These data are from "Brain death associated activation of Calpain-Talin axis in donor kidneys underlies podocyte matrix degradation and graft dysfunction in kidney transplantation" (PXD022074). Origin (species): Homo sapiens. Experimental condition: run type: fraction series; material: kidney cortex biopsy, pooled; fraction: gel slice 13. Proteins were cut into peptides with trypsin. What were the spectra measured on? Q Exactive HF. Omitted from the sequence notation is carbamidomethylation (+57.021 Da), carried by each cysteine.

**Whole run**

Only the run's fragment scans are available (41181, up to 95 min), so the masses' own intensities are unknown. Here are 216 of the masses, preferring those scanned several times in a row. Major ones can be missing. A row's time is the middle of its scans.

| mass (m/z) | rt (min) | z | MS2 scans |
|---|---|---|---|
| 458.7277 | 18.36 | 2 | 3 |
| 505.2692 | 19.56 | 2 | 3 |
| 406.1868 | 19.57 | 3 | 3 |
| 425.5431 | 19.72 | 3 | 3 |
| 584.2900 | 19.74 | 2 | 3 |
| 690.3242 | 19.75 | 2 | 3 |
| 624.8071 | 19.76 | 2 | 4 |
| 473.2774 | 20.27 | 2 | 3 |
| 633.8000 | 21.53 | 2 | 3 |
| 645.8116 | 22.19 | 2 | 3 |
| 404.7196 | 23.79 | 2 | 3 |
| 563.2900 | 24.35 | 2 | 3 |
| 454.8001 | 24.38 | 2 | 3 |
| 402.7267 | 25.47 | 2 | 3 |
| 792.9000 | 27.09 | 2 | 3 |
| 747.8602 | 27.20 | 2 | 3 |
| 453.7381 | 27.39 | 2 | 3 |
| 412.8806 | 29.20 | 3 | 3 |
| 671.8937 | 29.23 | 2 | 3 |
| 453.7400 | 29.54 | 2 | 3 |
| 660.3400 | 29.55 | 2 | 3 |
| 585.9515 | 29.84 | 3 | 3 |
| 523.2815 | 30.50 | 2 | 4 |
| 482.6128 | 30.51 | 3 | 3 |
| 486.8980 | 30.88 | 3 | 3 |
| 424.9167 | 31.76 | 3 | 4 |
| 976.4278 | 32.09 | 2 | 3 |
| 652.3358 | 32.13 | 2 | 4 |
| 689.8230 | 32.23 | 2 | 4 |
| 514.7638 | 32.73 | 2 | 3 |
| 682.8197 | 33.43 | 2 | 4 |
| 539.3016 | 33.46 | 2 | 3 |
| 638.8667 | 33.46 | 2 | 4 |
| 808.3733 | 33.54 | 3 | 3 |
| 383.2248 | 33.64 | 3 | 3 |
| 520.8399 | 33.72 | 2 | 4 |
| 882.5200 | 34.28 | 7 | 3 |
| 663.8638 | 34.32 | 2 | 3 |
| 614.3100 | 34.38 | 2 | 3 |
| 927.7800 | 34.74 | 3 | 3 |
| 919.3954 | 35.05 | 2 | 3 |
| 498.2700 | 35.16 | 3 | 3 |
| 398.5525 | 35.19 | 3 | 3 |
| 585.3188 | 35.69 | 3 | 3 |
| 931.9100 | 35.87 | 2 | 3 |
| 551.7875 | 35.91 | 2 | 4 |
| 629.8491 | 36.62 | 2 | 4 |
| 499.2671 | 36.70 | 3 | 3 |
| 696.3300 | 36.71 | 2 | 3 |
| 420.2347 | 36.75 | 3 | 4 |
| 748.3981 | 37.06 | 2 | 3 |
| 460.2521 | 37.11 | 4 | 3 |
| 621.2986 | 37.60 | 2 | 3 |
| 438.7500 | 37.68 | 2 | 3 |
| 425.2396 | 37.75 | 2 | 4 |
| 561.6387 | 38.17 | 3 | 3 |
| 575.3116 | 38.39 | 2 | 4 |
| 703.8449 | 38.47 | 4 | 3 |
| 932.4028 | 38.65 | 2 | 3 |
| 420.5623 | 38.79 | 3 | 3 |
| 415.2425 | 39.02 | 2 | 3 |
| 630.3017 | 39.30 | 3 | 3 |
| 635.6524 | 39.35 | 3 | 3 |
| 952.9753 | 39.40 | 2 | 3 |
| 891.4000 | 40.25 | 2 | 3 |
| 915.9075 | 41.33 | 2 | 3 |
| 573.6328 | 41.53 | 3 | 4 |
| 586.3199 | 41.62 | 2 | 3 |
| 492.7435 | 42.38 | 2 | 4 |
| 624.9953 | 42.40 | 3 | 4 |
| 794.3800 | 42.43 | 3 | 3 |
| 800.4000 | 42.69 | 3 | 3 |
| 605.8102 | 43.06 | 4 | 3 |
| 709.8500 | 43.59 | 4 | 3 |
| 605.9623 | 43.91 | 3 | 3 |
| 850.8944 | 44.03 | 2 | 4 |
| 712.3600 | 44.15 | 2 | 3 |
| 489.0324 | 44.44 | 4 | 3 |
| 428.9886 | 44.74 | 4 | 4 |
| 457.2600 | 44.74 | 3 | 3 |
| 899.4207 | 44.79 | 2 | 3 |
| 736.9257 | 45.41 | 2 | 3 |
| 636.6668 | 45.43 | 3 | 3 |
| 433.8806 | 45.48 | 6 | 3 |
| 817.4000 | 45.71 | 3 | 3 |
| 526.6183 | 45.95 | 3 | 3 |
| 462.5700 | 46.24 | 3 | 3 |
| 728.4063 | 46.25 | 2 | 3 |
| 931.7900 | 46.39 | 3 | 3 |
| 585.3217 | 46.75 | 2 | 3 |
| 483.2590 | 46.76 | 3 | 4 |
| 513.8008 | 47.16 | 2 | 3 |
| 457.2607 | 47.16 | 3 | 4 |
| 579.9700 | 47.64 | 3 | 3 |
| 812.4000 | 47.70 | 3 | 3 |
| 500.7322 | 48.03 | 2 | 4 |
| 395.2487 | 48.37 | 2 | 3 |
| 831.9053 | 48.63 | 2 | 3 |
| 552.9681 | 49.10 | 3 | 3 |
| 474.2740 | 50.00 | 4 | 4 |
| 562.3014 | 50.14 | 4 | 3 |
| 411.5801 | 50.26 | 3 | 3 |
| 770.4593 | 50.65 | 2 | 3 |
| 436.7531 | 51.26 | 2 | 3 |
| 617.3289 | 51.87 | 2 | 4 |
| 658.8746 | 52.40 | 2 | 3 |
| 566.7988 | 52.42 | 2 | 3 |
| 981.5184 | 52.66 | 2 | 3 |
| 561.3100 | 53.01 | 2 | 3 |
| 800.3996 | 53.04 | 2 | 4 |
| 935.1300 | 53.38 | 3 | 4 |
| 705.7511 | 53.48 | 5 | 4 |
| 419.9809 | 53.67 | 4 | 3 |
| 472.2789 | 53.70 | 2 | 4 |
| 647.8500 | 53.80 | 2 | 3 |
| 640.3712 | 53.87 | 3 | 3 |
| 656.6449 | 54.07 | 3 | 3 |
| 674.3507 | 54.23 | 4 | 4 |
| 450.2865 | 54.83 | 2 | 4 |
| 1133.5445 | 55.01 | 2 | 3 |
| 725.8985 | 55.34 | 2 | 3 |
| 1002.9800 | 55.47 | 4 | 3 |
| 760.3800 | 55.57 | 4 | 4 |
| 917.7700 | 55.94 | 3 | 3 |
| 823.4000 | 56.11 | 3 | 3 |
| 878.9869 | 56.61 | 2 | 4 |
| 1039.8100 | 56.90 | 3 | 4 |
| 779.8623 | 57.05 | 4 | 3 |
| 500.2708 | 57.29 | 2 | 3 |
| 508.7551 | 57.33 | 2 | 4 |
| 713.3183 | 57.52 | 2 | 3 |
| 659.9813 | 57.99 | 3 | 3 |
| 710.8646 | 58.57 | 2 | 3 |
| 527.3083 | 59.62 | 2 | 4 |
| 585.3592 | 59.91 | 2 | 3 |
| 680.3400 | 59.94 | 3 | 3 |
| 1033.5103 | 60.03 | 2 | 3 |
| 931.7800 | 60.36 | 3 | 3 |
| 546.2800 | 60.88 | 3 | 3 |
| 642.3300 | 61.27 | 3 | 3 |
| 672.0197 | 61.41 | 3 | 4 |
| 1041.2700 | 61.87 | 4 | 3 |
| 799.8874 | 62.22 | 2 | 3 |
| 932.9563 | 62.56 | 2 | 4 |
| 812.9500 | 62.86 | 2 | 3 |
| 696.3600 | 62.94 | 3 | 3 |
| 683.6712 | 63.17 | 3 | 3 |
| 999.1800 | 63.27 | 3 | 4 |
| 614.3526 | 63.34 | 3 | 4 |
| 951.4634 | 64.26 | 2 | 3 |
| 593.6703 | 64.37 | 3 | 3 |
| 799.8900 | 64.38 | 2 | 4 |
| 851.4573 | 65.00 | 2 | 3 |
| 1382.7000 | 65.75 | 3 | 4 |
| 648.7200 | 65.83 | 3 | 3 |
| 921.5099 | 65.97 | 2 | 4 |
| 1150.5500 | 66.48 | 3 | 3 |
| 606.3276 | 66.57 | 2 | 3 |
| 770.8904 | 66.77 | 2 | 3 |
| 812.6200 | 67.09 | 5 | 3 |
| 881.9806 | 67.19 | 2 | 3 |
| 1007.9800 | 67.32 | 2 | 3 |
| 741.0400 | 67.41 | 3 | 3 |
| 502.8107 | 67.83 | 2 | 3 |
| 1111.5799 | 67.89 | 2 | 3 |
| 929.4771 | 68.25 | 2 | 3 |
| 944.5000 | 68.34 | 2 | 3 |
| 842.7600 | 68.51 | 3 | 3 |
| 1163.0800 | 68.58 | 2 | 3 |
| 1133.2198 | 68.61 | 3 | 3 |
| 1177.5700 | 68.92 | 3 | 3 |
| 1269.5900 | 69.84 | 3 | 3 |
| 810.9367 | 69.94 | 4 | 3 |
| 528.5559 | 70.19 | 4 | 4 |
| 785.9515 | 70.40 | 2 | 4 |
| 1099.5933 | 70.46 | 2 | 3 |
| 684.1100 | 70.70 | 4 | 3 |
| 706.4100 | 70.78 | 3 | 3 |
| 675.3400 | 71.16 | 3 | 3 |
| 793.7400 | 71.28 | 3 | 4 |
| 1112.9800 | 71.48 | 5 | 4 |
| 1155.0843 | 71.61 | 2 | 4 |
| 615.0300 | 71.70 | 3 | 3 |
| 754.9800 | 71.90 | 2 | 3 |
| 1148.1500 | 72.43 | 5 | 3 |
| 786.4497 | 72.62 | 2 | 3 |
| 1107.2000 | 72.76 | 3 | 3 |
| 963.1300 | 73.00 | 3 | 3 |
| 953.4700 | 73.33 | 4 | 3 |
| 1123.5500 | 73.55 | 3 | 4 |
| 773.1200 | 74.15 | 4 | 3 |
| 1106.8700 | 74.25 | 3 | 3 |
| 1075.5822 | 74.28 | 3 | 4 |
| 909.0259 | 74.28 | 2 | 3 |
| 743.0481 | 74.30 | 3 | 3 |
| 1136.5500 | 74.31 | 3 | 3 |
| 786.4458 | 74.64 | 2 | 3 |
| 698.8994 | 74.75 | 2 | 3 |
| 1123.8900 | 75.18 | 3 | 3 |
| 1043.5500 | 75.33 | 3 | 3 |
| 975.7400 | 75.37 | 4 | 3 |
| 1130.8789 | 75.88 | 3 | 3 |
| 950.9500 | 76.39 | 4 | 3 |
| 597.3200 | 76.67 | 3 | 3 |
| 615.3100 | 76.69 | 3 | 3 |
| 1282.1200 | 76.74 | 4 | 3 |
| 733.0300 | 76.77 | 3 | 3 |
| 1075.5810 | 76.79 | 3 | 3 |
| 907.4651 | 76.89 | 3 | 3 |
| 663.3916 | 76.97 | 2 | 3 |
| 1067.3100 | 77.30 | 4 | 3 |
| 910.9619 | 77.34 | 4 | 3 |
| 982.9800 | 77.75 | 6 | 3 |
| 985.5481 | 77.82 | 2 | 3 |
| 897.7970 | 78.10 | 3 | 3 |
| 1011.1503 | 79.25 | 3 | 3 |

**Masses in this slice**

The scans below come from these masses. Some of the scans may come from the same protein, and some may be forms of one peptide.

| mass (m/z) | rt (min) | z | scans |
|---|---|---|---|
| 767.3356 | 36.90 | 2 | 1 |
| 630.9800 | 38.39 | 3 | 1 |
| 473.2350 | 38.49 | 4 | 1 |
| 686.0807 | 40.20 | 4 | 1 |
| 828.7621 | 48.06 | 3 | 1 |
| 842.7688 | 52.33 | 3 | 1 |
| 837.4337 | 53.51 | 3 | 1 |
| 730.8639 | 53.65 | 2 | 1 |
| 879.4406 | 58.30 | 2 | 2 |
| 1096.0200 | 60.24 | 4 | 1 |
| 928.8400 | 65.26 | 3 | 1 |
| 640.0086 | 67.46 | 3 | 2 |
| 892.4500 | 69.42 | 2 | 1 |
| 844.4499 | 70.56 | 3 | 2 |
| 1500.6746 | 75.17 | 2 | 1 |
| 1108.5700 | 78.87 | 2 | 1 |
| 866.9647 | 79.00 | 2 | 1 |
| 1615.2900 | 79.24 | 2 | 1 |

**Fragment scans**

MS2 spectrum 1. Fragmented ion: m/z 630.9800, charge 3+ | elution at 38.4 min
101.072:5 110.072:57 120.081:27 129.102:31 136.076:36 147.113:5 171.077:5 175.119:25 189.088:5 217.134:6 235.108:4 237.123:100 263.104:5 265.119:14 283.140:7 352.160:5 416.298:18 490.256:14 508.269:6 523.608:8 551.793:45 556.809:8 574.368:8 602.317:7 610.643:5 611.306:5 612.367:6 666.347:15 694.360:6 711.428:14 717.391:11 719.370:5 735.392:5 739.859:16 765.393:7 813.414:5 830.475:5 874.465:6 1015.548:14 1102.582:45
Assigned peaks: 110.072 -> Imm-H, 120.081 -> Imm-F, 136.076 -> Imm-Y, 171.077 -> int ST-H2O, 175.119 -> y1, 189.088 -> int ST, 235.108 -> int SF, 237.123 -> a2, 265.119 -> b2, 551.793 -> y9^2+, 574.368 -> y5, 602.317 -> y10^2+, 711.428 -> y6, 719.370 -> y12^2+, 813.414 -> y14^2+, 1102.582 -> y9
Peptide call: TYSTSFTPMYHAVTKR picked at isotope +1
Estimated confidence: fairly confident

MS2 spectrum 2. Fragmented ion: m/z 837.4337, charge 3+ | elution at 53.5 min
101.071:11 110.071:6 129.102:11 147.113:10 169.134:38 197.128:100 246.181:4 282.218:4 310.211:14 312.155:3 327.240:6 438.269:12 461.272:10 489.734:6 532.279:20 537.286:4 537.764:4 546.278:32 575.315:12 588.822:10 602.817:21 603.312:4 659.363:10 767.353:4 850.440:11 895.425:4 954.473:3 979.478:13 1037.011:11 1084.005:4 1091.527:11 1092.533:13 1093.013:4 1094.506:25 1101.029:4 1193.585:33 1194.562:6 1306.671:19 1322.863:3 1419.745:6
Assigned peaks: 101.071 -> Imm-Q, 110.071 -> Imm-H, 129.102 -> y1-H2O, 147.113 -> y1, 169.134 -> a2, 197.128 -> b2, 246.181 -> y2, 282.218 -> a3, 310.211 -> b3, 438.269 -> b4, 461.272 -> y4, 537.764 -> b10-NH3^2+, 546.278 -> b10^2+, 575.315 -> y5, 602.817 -> b11^2+, 659.363 -> b12^2+, 850.440 -> y7, 979.478 -> y8, 1037.011 -> y18^2+, 1092.533 -> y19-NH3^2+, 1094.506 -> y9, 1101.029 -> y19^2+, 1193.585 -> y10, 1306.671 -> y11, 1419.745 -> y12
Peptide call: (+26)-LGIQTDDKGHIIVDEFQNTNVK
Estimated confidence: fairly confident

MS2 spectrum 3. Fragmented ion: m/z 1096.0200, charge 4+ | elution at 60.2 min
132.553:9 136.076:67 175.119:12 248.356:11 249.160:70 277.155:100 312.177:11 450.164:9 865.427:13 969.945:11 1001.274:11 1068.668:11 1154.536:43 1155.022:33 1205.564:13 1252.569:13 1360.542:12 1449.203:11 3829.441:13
Assigned peaks: 136.076 -> Imm-Y, 175.119 -> y1, 249.160 -> a2, 277.155 -> b2, 312.177 -> y2, 865.427 -> y7, 969.945 -> y18^2+, 1154.536 -> y22^2+, 1252.569 -> y11
Peptide call: LYVYNTDTDNCREVIITPNSAWGGEGSLGCGIGYGYLHR picked at isotope +3
Estimated confidence: tentative
Other possibilities: LYVYNTDTDNCREVIITPN(deam)SAWGGEGSLGCGIGYGYLHR picked at isotope +2 [doubtful]
A deamidated peptide is hard to tell from a heavier isotope of the unmodified one.

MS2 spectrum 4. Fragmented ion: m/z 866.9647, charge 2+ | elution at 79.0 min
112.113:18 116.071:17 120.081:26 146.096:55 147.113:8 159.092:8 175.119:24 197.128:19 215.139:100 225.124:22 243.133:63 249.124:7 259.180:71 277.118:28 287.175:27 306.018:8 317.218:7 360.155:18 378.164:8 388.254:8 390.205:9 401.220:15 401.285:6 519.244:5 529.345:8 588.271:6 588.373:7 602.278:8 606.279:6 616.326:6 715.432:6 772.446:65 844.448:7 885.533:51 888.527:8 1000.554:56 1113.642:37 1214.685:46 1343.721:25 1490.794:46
Assigned peaks: 116.071 -> a1, 120.081 -> Imm-F, 159.092 -> Imm-W, 175.119 -> y1, 215.139 -> a2, 225.124 -> b2-H2O, 243.133 -> b2, 249.124 -> int FE-CO, 277.118 -> int FE, 360.155 -> int FET-H2O, 378.164 -> int FET, 390.205 -> b3, 401.285 -> y3, 519.244 -> b4, 529.345 -> y4, 602.278 -> b5-H2O, 715.432 -> y5, 772.446 -> y6, 885.533 -> y7, 1000.554 -> y8, 1113.642 -> y9, 1214.685 -> y10, 1343.721 -> y11, 1490.794 -> y12
Peptide call: (ac)-TVFETLDIGWQLLR
Estimated confidence: leaning

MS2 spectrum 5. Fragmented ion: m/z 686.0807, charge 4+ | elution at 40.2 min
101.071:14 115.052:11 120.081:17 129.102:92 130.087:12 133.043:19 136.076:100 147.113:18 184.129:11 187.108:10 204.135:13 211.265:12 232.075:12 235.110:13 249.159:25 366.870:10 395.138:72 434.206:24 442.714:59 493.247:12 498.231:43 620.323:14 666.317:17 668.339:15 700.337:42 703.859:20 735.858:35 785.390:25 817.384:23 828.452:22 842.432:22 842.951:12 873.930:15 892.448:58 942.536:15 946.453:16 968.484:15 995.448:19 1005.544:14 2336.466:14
Assigned peaks: 101.071 -> Imm-Q, 129.102 -> y1-H2O, 130.087 -> y1-NH3, 133.043 -> Imm-C(cam), 136.076 -> Imm-Y, 147.113 -> y1, 187.108 -> int VS, 232.075 -> int AC, 235.110 -> int YA, 395.138 -> int YAC, 434.206 -> b8^2+, 493.247 -> y4, 498.231 -> b9^2+, 620.323 -> y11^2+, 666.317 -> b6, 668.339 -> y12-CH4SO^2+, 700.337 -> y12^2+, 703.859 -> y13-CH4SO^2+, 735.858 -> y13^2+, 785.390 -> y14-CH4SO^2+, 817.384 -> y14^2+, 828.452 -> y8-CH4SO, 873.930 -> y15^2+, 892.448 -> y8, 995.448 -> b9, 1005.544 -> y9
Peptide call: KDHADVSNQLYACYAIGKDVQAM(ox)K
Estimated confidence: fairly confident

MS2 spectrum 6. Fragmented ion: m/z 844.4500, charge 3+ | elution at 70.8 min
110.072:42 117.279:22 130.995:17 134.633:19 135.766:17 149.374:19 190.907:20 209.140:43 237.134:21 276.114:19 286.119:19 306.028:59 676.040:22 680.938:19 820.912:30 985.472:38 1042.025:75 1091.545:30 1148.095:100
Assigned peaks: 110.072 -> Imm-H, 209.140 -> a2, 237.134 -> b2, 820.912 -> y15^2+, 985.472 -> y18^2+, 1042.025 -> y19^2+, 1091.545 -> y20^2+, 1148.095 -> y21^2+
Peptide call: HVLVILTDMSSYAEALREVSAAR
Estimated confidence: tentative

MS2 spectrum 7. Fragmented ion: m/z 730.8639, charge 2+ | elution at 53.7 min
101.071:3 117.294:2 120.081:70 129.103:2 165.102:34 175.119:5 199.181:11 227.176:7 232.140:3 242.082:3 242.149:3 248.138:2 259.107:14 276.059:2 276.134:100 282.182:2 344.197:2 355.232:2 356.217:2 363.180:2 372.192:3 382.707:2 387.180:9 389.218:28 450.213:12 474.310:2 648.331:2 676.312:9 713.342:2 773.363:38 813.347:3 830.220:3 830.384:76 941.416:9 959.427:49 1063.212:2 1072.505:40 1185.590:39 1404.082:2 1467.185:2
Assigned peaks: 101.071 -> Imm-Q, 120.081 -> Imm-F, 175.119 -> y1, 199.181 -> int LL-CO, 227.176 -> int LL, 232.140 -> y2, 242.149 -> int QL, 248.138 -> a2, 259.107 -> b2-NH3, 276.134 -> b2, 355.232 -> int QLL, 356.217 -> int LLE, 363.180 -> y3, 372.192 -> b3-NH3, 387.180 -> y7^2+, 389.218 -> b3, 450.213 -> y4, 648.331 -> y12-H2O^2+, 676.312 -> y6, 773.363 -> y7, 813.347 -> y8-NH3, 830.384 -> y8, 941.416 -> y9-H2O, 959.427 -> y9, 1072.505 -> y10, 1185.590 -> y11
Peptide call: FQLLEGPPESMGR
Estimated confidence: confident

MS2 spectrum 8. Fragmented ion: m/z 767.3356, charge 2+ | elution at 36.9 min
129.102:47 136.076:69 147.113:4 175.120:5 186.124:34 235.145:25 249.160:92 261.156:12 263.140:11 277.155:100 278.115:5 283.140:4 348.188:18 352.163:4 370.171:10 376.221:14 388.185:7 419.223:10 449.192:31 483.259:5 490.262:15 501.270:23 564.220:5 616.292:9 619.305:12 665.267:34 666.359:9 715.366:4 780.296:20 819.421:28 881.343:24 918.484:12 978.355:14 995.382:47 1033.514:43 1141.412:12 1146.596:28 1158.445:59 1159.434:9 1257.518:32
Assigned peaks: 136.076 -> Imm-Y, 175.120 -> y1, 235.145 -> int YV-CO, 249.160 -> a2, 263.140 -> int YV, 277.155 -> b2, 278.115 -> int YN, 376.221 -> b3, 449.192 -> y3, 564.220 -> y4, 665.267 -> y5, 780.296 -> y6, 881.343 -> y7, 978.355 -> y8-NH3, 995.382 -> y8, 1141.412 -> y9-NH3, 1158.445 -> y9, 1257.518 -> y10
Peptide call: LYVYNTDTDNCR
Estimated confidence: confident

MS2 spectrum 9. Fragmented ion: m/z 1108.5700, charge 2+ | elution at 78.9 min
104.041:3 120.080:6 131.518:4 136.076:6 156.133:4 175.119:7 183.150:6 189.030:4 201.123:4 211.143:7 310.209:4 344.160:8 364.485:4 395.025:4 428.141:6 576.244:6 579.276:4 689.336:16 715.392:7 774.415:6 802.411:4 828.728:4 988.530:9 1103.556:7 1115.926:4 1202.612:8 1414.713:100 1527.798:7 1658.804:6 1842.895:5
Assigned peaks: 175.119 -> y1, 183.150 -> a2, 211.143 -> b2, 310.209 -> b3, 344.160 -> int PVM(ox), 576.244 -> int PVM(ox)TM, 689.336 -> b6, 774.415 -> a7, 802.411 -> b7, 988.530 -> y8, 1103.556 -> y9, 1202.612 -> y10, 1414.713 -> y12, 1527.798 -> y13, 1658.804 -> y14
Peptide call: LPVM(ox)TMIPDVDCLLWAIGR
Estimated confidence: tentative
Other possibilities: LPVMTM(ox)IPDVDCLLWAIGR [tentative]
Positional isomers that this scan does not fully resolve.

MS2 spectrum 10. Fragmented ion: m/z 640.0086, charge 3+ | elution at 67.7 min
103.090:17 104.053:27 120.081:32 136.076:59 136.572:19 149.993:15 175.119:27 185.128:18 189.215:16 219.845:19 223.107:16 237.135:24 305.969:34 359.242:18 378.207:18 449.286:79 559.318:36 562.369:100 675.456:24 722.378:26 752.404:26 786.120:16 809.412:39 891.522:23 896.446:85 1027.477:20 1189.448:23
Assigned peaks: 104.053 -> Imm-M, 136.076 -> Imm-Y, 175.119 -> y1, 185.128 -> int AL, 237.135 -> b2, 359.242 -> y3, 449.286 -> b4, 559.318 -> y5, 562.369 -> b5, 675.456 -> b6, 722.378 -> y6, 809.412 -> y7, 891.522 -> b8, 896.446 -> y8, 1027.477 -> y9
Peptide call: HVLVILTDMSSYAEALR
Estimated confidence: confident

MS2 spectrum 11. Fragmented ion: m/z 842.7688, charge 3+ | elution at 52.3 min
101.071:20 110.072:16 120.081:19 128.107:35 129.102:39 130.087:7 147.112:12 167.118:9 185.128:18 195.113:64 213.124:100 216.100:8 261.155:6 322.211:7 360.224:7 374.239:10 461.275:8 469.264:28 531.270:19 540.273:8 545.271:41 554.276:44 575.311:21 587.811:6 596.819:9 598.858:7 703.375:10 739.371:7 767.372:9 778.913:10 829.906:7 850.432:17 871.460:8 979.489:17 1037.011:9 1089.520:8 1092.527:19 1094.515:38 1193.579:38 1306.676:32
Against scan 2, the neutral mass is about 16.01 Da heavier. The peaks in common include scan 2's y4, y5, y7, y8, y9, y10, y11 and y18^2+. Moved by the same mass, divided by the ion's charge: scan 2's b10^2+ to 554.276.
Assigned peaks: 101.071 -> Imm-Q, 110.072 -> Imm-H, 120.081 -> Imm-F, 128.107 -> a1, 129.102 -> y1-H2O, 130.087 -> y1-NH3, 147.112 -> y1, 185.128 -> a2, 195.113 -> b2-H2O, 213.124 -> b2, 216.100 -> int NT, 360.224 -> y3, 461.275 -> y4, 545.271 -> b10-H2O^2+, 554.276 -> b10^2+, 575.311 -> y5, 703.375 -> y6, 767.372 -> b7-H2O, 778.913 -> y13^2+, 850.432 -> y7, 871.460 -> y15^2+, 979.489 -> y8, 1037.011 -> y18^2+, 1089.520 -> b10-H2O, 1092.527 -> y19-NH3^2+, 1094.515 -> y9, 1193.579 -> y10, 1306.676 -> y11
Peptide call: (ac)-LGIQTDDKGHIIVDEFQNTNVK
Estimated confidence: leaning

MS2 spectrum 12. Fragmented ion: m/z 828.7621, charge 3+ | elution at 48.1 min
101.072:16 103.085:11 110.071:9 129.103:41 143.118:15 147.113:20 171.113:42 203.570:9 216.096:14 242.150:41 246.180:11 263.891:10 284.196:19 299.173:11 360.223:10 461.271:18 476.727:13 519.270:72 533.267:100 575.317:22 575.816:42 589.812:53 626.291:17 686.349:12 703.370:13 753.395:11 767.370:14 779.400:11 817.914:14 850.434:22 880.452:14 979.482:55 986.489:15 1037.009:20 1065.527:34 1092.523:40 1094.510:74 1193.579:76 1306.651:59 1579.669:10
Against scan 2, this peptide measures about 26.01 Da lighter. Recurring here: scan 2's y4, y5, y7, y8, y9, y10, y11 and y18^2+. Shifted by that mass, divided by the ion's charge: that scan's b2 to 171.113, b3 to 284.196, b10^2+ to 533.267, b11^2+ to 589.812.
Assigned peaks: 101.072 -> Imm-Q, 110.071 -> Imm-H, 129.103 -> y1-H2O, 143.118 -> a2, 147.113 -> y1, 171.113 -> b2, 216.096 -> int NT, 242.150 -> int IQ, 246.180 -> y2, 284.196 -> b3, 299.173 -> int GIQ, 360.223 -> y3, 461.271 -> y4, 533.267 -> b10^2+, 575.317 -> y5, 589.812 -> b11^2+, 686.349 -> y6-NH3, 703.370 -> y6, 753.395 -> b14^2+, 817.914 -> b15^2+, 850.434 -> y7, 979.482 -> y8, 986.489 -> y17^2+, 1037.009 -> y18^2+, 1065.527 -> b10, 1092.523 -> y19-NH3^2+, 1094.510 -> y9, 1193.579 -> y10, 1306.651 -> y11
Peptide call: LGIQTDDKGHIIVDEFQNTNVK
Estimated confidence: confident

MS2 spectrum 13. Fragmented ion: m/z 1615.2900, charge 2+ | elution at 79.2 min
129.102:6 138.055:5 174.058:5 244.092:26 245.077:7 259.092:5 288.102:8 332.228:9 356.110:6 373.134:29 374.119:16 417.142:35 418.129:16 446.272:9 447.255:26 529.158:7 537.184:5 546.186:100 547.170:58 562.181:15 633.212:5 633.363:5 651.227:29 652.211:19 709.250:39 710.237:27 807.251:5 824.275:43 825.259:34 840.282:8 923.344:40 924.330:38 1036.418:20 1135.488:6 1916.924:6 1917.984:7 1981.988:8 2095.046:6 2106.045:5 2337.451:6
Assigned peaks: 129.102 -> y1-H2O, 174.058 -> b1, 332.228 -> y3, 356.110 -> int DEE-H2O, 374.119 -> int DEE, 418.129 -> b3, 446.272 -> y4, 529.158 -> b4-H2O, 537.184 -> int DEEY, 547.170 -> b4, 710.237 -> b5, 807.251 -> b6-H2O, 825.259 -> b6, 924.330 -> b7
Peptide call: (ac)-MDEEYDVIVLGTGLTECILSGIM(ox)SVNGKK
Estimated confidence: fairly confident

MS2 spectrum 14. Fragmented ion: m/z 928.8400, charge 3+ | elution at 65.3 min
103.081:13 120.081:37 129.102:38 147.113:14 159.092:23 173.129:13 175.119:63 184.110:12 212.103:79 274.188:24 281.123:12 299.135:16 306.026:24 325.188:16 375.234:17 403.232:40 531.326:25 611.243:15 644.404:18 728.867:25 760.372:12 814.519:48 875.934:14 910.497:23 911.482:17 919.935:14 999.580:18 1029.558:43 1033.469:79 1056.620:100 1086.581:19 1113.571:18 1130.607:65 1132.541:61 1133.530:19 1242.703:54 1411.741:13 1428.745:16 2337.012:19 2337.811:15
Assigned peaks: 159.092 -> Imm-W, 175.119 -> y1, 281.123 -> int PSN-H2O, 299.135 -> int PSN, 375.234 -> y3, 531.326 -> y5, 644.404 -> y6, 814.519 -> y8, 999.580 -> y10, 1029.558 -> b9, 1056.620 -> y11, 1113.571 -> b10-NH3, 1130.607 -> b10, 1242.703 -> y12, 1428.745 -> b13
Peptide call: TLELRETSVTPSNLWGGQGLLGVSIR picked at isotope +1
Estimated confidence: fairly confident

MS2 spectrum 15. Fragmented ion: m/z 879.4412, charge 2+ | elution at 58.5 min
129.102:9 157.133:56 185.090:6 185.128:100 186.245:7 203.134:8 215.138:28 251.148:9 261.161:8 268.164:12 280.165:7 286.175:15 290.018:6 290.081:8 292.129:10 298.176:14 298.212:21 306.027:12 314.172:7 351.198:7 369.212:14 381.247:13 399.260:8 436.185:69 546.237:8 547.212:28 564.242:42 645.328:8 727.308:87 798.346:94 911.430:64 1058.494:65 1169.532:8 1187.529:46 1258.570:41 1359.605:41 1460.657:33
Assigned peaks: 129.102 -> y1-H2O, 157.133 -> a2, 185.128 -> b2, 215.138 -> int LT, 261.161 -> int FL, 268.164 -> int ALT-H2O, 286.175 -> int ALT, 290.081 -> int CE, 292.129 -> int YQ, 298.212 -> b3, 381.247 -> b4-H2O, 399.260 -> b4, 436.185 -> y3, 546.237 -> y4-H2O, 547.212 -> y4-NH3, 564.242 -> y4, 727.308 -> y5, 798.346 -> y6, 911.430 -> y7, 1058.494 -> y8, 1169.532 -> y9-H2O, 1187.529 -> y9, 1258.570 -> y10, 1359.605 -> y11, 1460.657 -> y12
Peptide call: LALTTAEFLAYQCEK
Estimated confidence: confident

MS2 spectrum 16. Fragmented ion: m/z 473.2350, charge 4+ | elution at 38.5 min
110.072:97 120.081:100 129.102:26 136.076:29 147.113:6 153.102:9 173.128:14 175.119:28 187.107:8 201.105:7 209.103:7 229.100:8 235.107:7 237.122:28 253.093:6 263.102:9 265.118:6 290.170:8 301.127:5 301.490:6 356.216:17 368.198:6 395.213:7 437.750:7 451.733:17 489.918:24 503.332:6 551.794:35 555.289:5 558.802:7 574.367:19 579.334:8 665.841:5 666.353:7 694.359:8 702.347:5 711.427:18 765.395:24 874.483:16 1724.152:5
Assigned peaks: 110.072 -> Imm-H, 120.081 -> Imm-F, 136.076 -> Imm-Y, 175.119 -> y1, 201.105 -> int PM-CO, 209.103 -> int HA, 229.100 -> int PM, 235.107 -> int SF, 237.122 -> a2, 265.118 -> b2, 301.127 -> int YH, 356.216 -> y6^2+, 368.198 -> y9^3+, 437.750 -> y7^2+, 503.332 -> y4, 551.794 -> y9^2+, 574.367 -> y5, 711.427 -> y6, 874.483 -> y7
Peptide call: TYSTSFTPMYHAVTKR
Estimated confidence: fairly confident

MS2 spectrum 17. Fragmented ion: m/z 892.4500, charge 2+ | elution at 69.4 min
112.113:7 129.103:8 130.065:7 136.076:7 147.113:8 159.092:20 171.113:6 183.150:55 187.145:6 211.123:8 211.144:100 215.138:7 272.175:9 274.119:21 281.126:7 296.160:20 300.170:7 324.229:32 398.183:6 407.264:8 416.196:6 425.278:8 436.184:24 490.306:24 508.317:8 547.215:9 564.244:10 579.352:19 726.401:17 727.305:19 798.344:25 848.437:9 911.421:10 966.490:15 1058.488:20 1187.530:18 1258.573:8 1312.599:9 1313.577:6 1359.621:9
Against scan 15, the neutral mass is about 26.02 Da heavier. Shared peaks include that scan's y4, y5, y6, y7, y8, y9, y10 and y11. Shifted by that mass: that scan's b2 to 211.144, b3 to 324.229, b4 to 425.278.
Assigned peaks: 112.113 -> a1, 129.103 -> y1-H2O, 136.076 -> Imm-Y, 147.113 -> y1, 183.150 -> a2, 187.145 -> int LT-CO, 211.144 -> b2, 215.138 -> int LT, 324.229 -> b3, 407.264 -> b4-H2O, 425.278 -> b4, 436.184 -> y3, 508.317 -> b5-H2O, 547.215 -> y4-NH3, 564.244 -> y4, 579.352 -> b6-H2O, 726.401 -> b7, 727.305 -> y5, 798.344 -> y6, 911.421 -> y7, 1058.488 -> y8, 1187.530 -> y9, 1258.573 -> y10, 1359.621 -> y11
Peptide call: (+26)-LALTTAEFLAYQCEK
Estimated confidence: fairly confident

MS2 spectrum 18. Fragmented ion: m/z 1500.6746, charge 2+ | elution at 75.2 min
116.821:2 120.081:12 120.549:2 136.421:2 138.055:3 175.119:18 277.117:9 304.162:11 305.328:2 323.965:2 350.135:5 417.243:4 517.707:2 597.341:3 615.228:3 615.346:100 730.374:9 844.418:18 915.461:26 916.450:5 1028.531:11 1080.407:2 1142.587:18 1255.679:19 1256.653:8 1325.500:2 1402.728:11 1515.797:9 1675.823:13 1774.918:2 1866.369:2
Assigned peaks: 120.081 -> Imm-F, 175.119 -> y1, 277.117 -> int FE, 304.162 -> y2, 350.135 -> b3, 417.243 -> y3, 597.341 -> y5-H2O, 615.346 -> y5, 730.374 -> y6, 844.418 -> y7, 915.461 -> y8, 1028.531 -> y9, 1142.587 -> y10, 1255.679 -> y11, 1325.500 -> b12, 1402.728 -> y12, 1515.797 -> y13, 1675.823 -> y14, 1774.918 -> y15
Peptide call: SDFEENGSMDNVCLFLNLANDPTIER
Estimated confidence: confident

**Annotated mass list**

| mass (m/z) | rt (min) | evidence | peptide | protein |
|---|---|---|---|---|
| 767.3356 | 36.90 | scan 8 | LYVYNTDTDNCR | GORASP2 |
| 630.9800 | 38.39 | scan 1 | TYSTSFTPMYHAVTKR picked at isotope +1 | GSR |
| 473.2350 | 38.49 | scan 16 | TYSTSFTPMYHAVTKR | GSR |
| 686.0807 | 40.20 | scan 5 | KDHADVSNQLYACYAIGKDVQAM(ox)K | ATP6V1B2 |
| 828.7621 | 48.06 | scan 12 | LGIQTDDKGHIIVDEFQNTNVK | GSR |
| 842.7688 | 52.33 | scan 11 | (ac)-LGIQTDDKGHIIVDEFQNTNVK (uncertain) | GSR, if the peptide is right |
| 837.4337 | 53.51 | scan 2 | (+26)-LGIQTDDKGHIIVDEFQNTNVK | GSR |
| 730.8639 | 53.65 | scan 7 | FQLLEGPPESMGR | GDI1 |
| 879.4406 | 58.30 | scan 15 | LALTTAEFLAYQCEK | ATP6V1B2 (or a close relative) |
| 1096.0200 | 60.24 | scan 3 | LYVYNTDTDNCREVIITPNSAWGGEGSLGCGIGYGYLHR picked at isotope +3 (only a guess) | GORASP2, if the peptide is right |
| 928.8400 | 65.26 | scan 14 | TLELRETSVTPSNLWGGQGLLGVSIR picked at isotope +1 | GORASP2 |
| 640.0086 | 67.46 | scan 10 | HVLVILTDMSSYAEALR | ATP6V1B2 (or a close relative) |
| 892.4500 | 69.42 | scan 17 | (+26)-LALTTAEFLAYQCEK | ATP6V1B2 (or a close relative) |
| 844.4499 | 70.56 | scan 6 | HVLVILTDMSSYAEALREVSAAR (uncertain) | ATP6V1B2 (or a close relative), if the peptide is right |
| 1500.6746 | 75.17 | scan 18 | SDFEENGSMDNVCLFLNLANDPTIER | ATP6V1B2 |
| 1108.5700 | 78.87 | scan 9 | LPVM(ox)TMIPDVDCLLWAIGR (site uncertain) | GSR |
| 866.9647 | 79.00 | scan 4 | (ac)-TVFETLDIGWQLLR (uncertain) | ATP6V1B2, if the peptide is right |
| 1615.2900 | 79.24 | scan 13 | (ac)-MDEEYDVIVLGTGLTECILSGIM(ox)SVNGKK | GDI1 |

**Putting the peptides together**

- Scans 1, 2, 9, 12 and 16: 3 peptides of Glutathione reductase, mitochondrial (GSR, P00390). These scans cover residues 317-335, 347-368 and 442-457 of its 522 residues. Scan 11 may belong here too.
- Scans 5, 10, 15, 17 and 18: 4 peptides of V-type proton ATPase subunit B, brain isoform (ATP6V1B2, P21281). These scans cover residues 246-271, 277-308 and 413-436 of its 511 residues. 2 of the peptides could also come from a close relative. Scans 4 and 6 may belong here too.
- Scans 7 and 13: 2 peptides of Rab GDP dissociation inhibitor alpha (GDI1, P31150). These scans cover residues 1-29 and 56-68 of its 447 residues.
- Scans 8 and 14: 2 peptides of Golgi reassembly-stacking protein 2 (GORASP2, Q9H8Y8). These scans cover residues 76-101 and 163-174 of its 452 residues. Scan 3 may belong here too.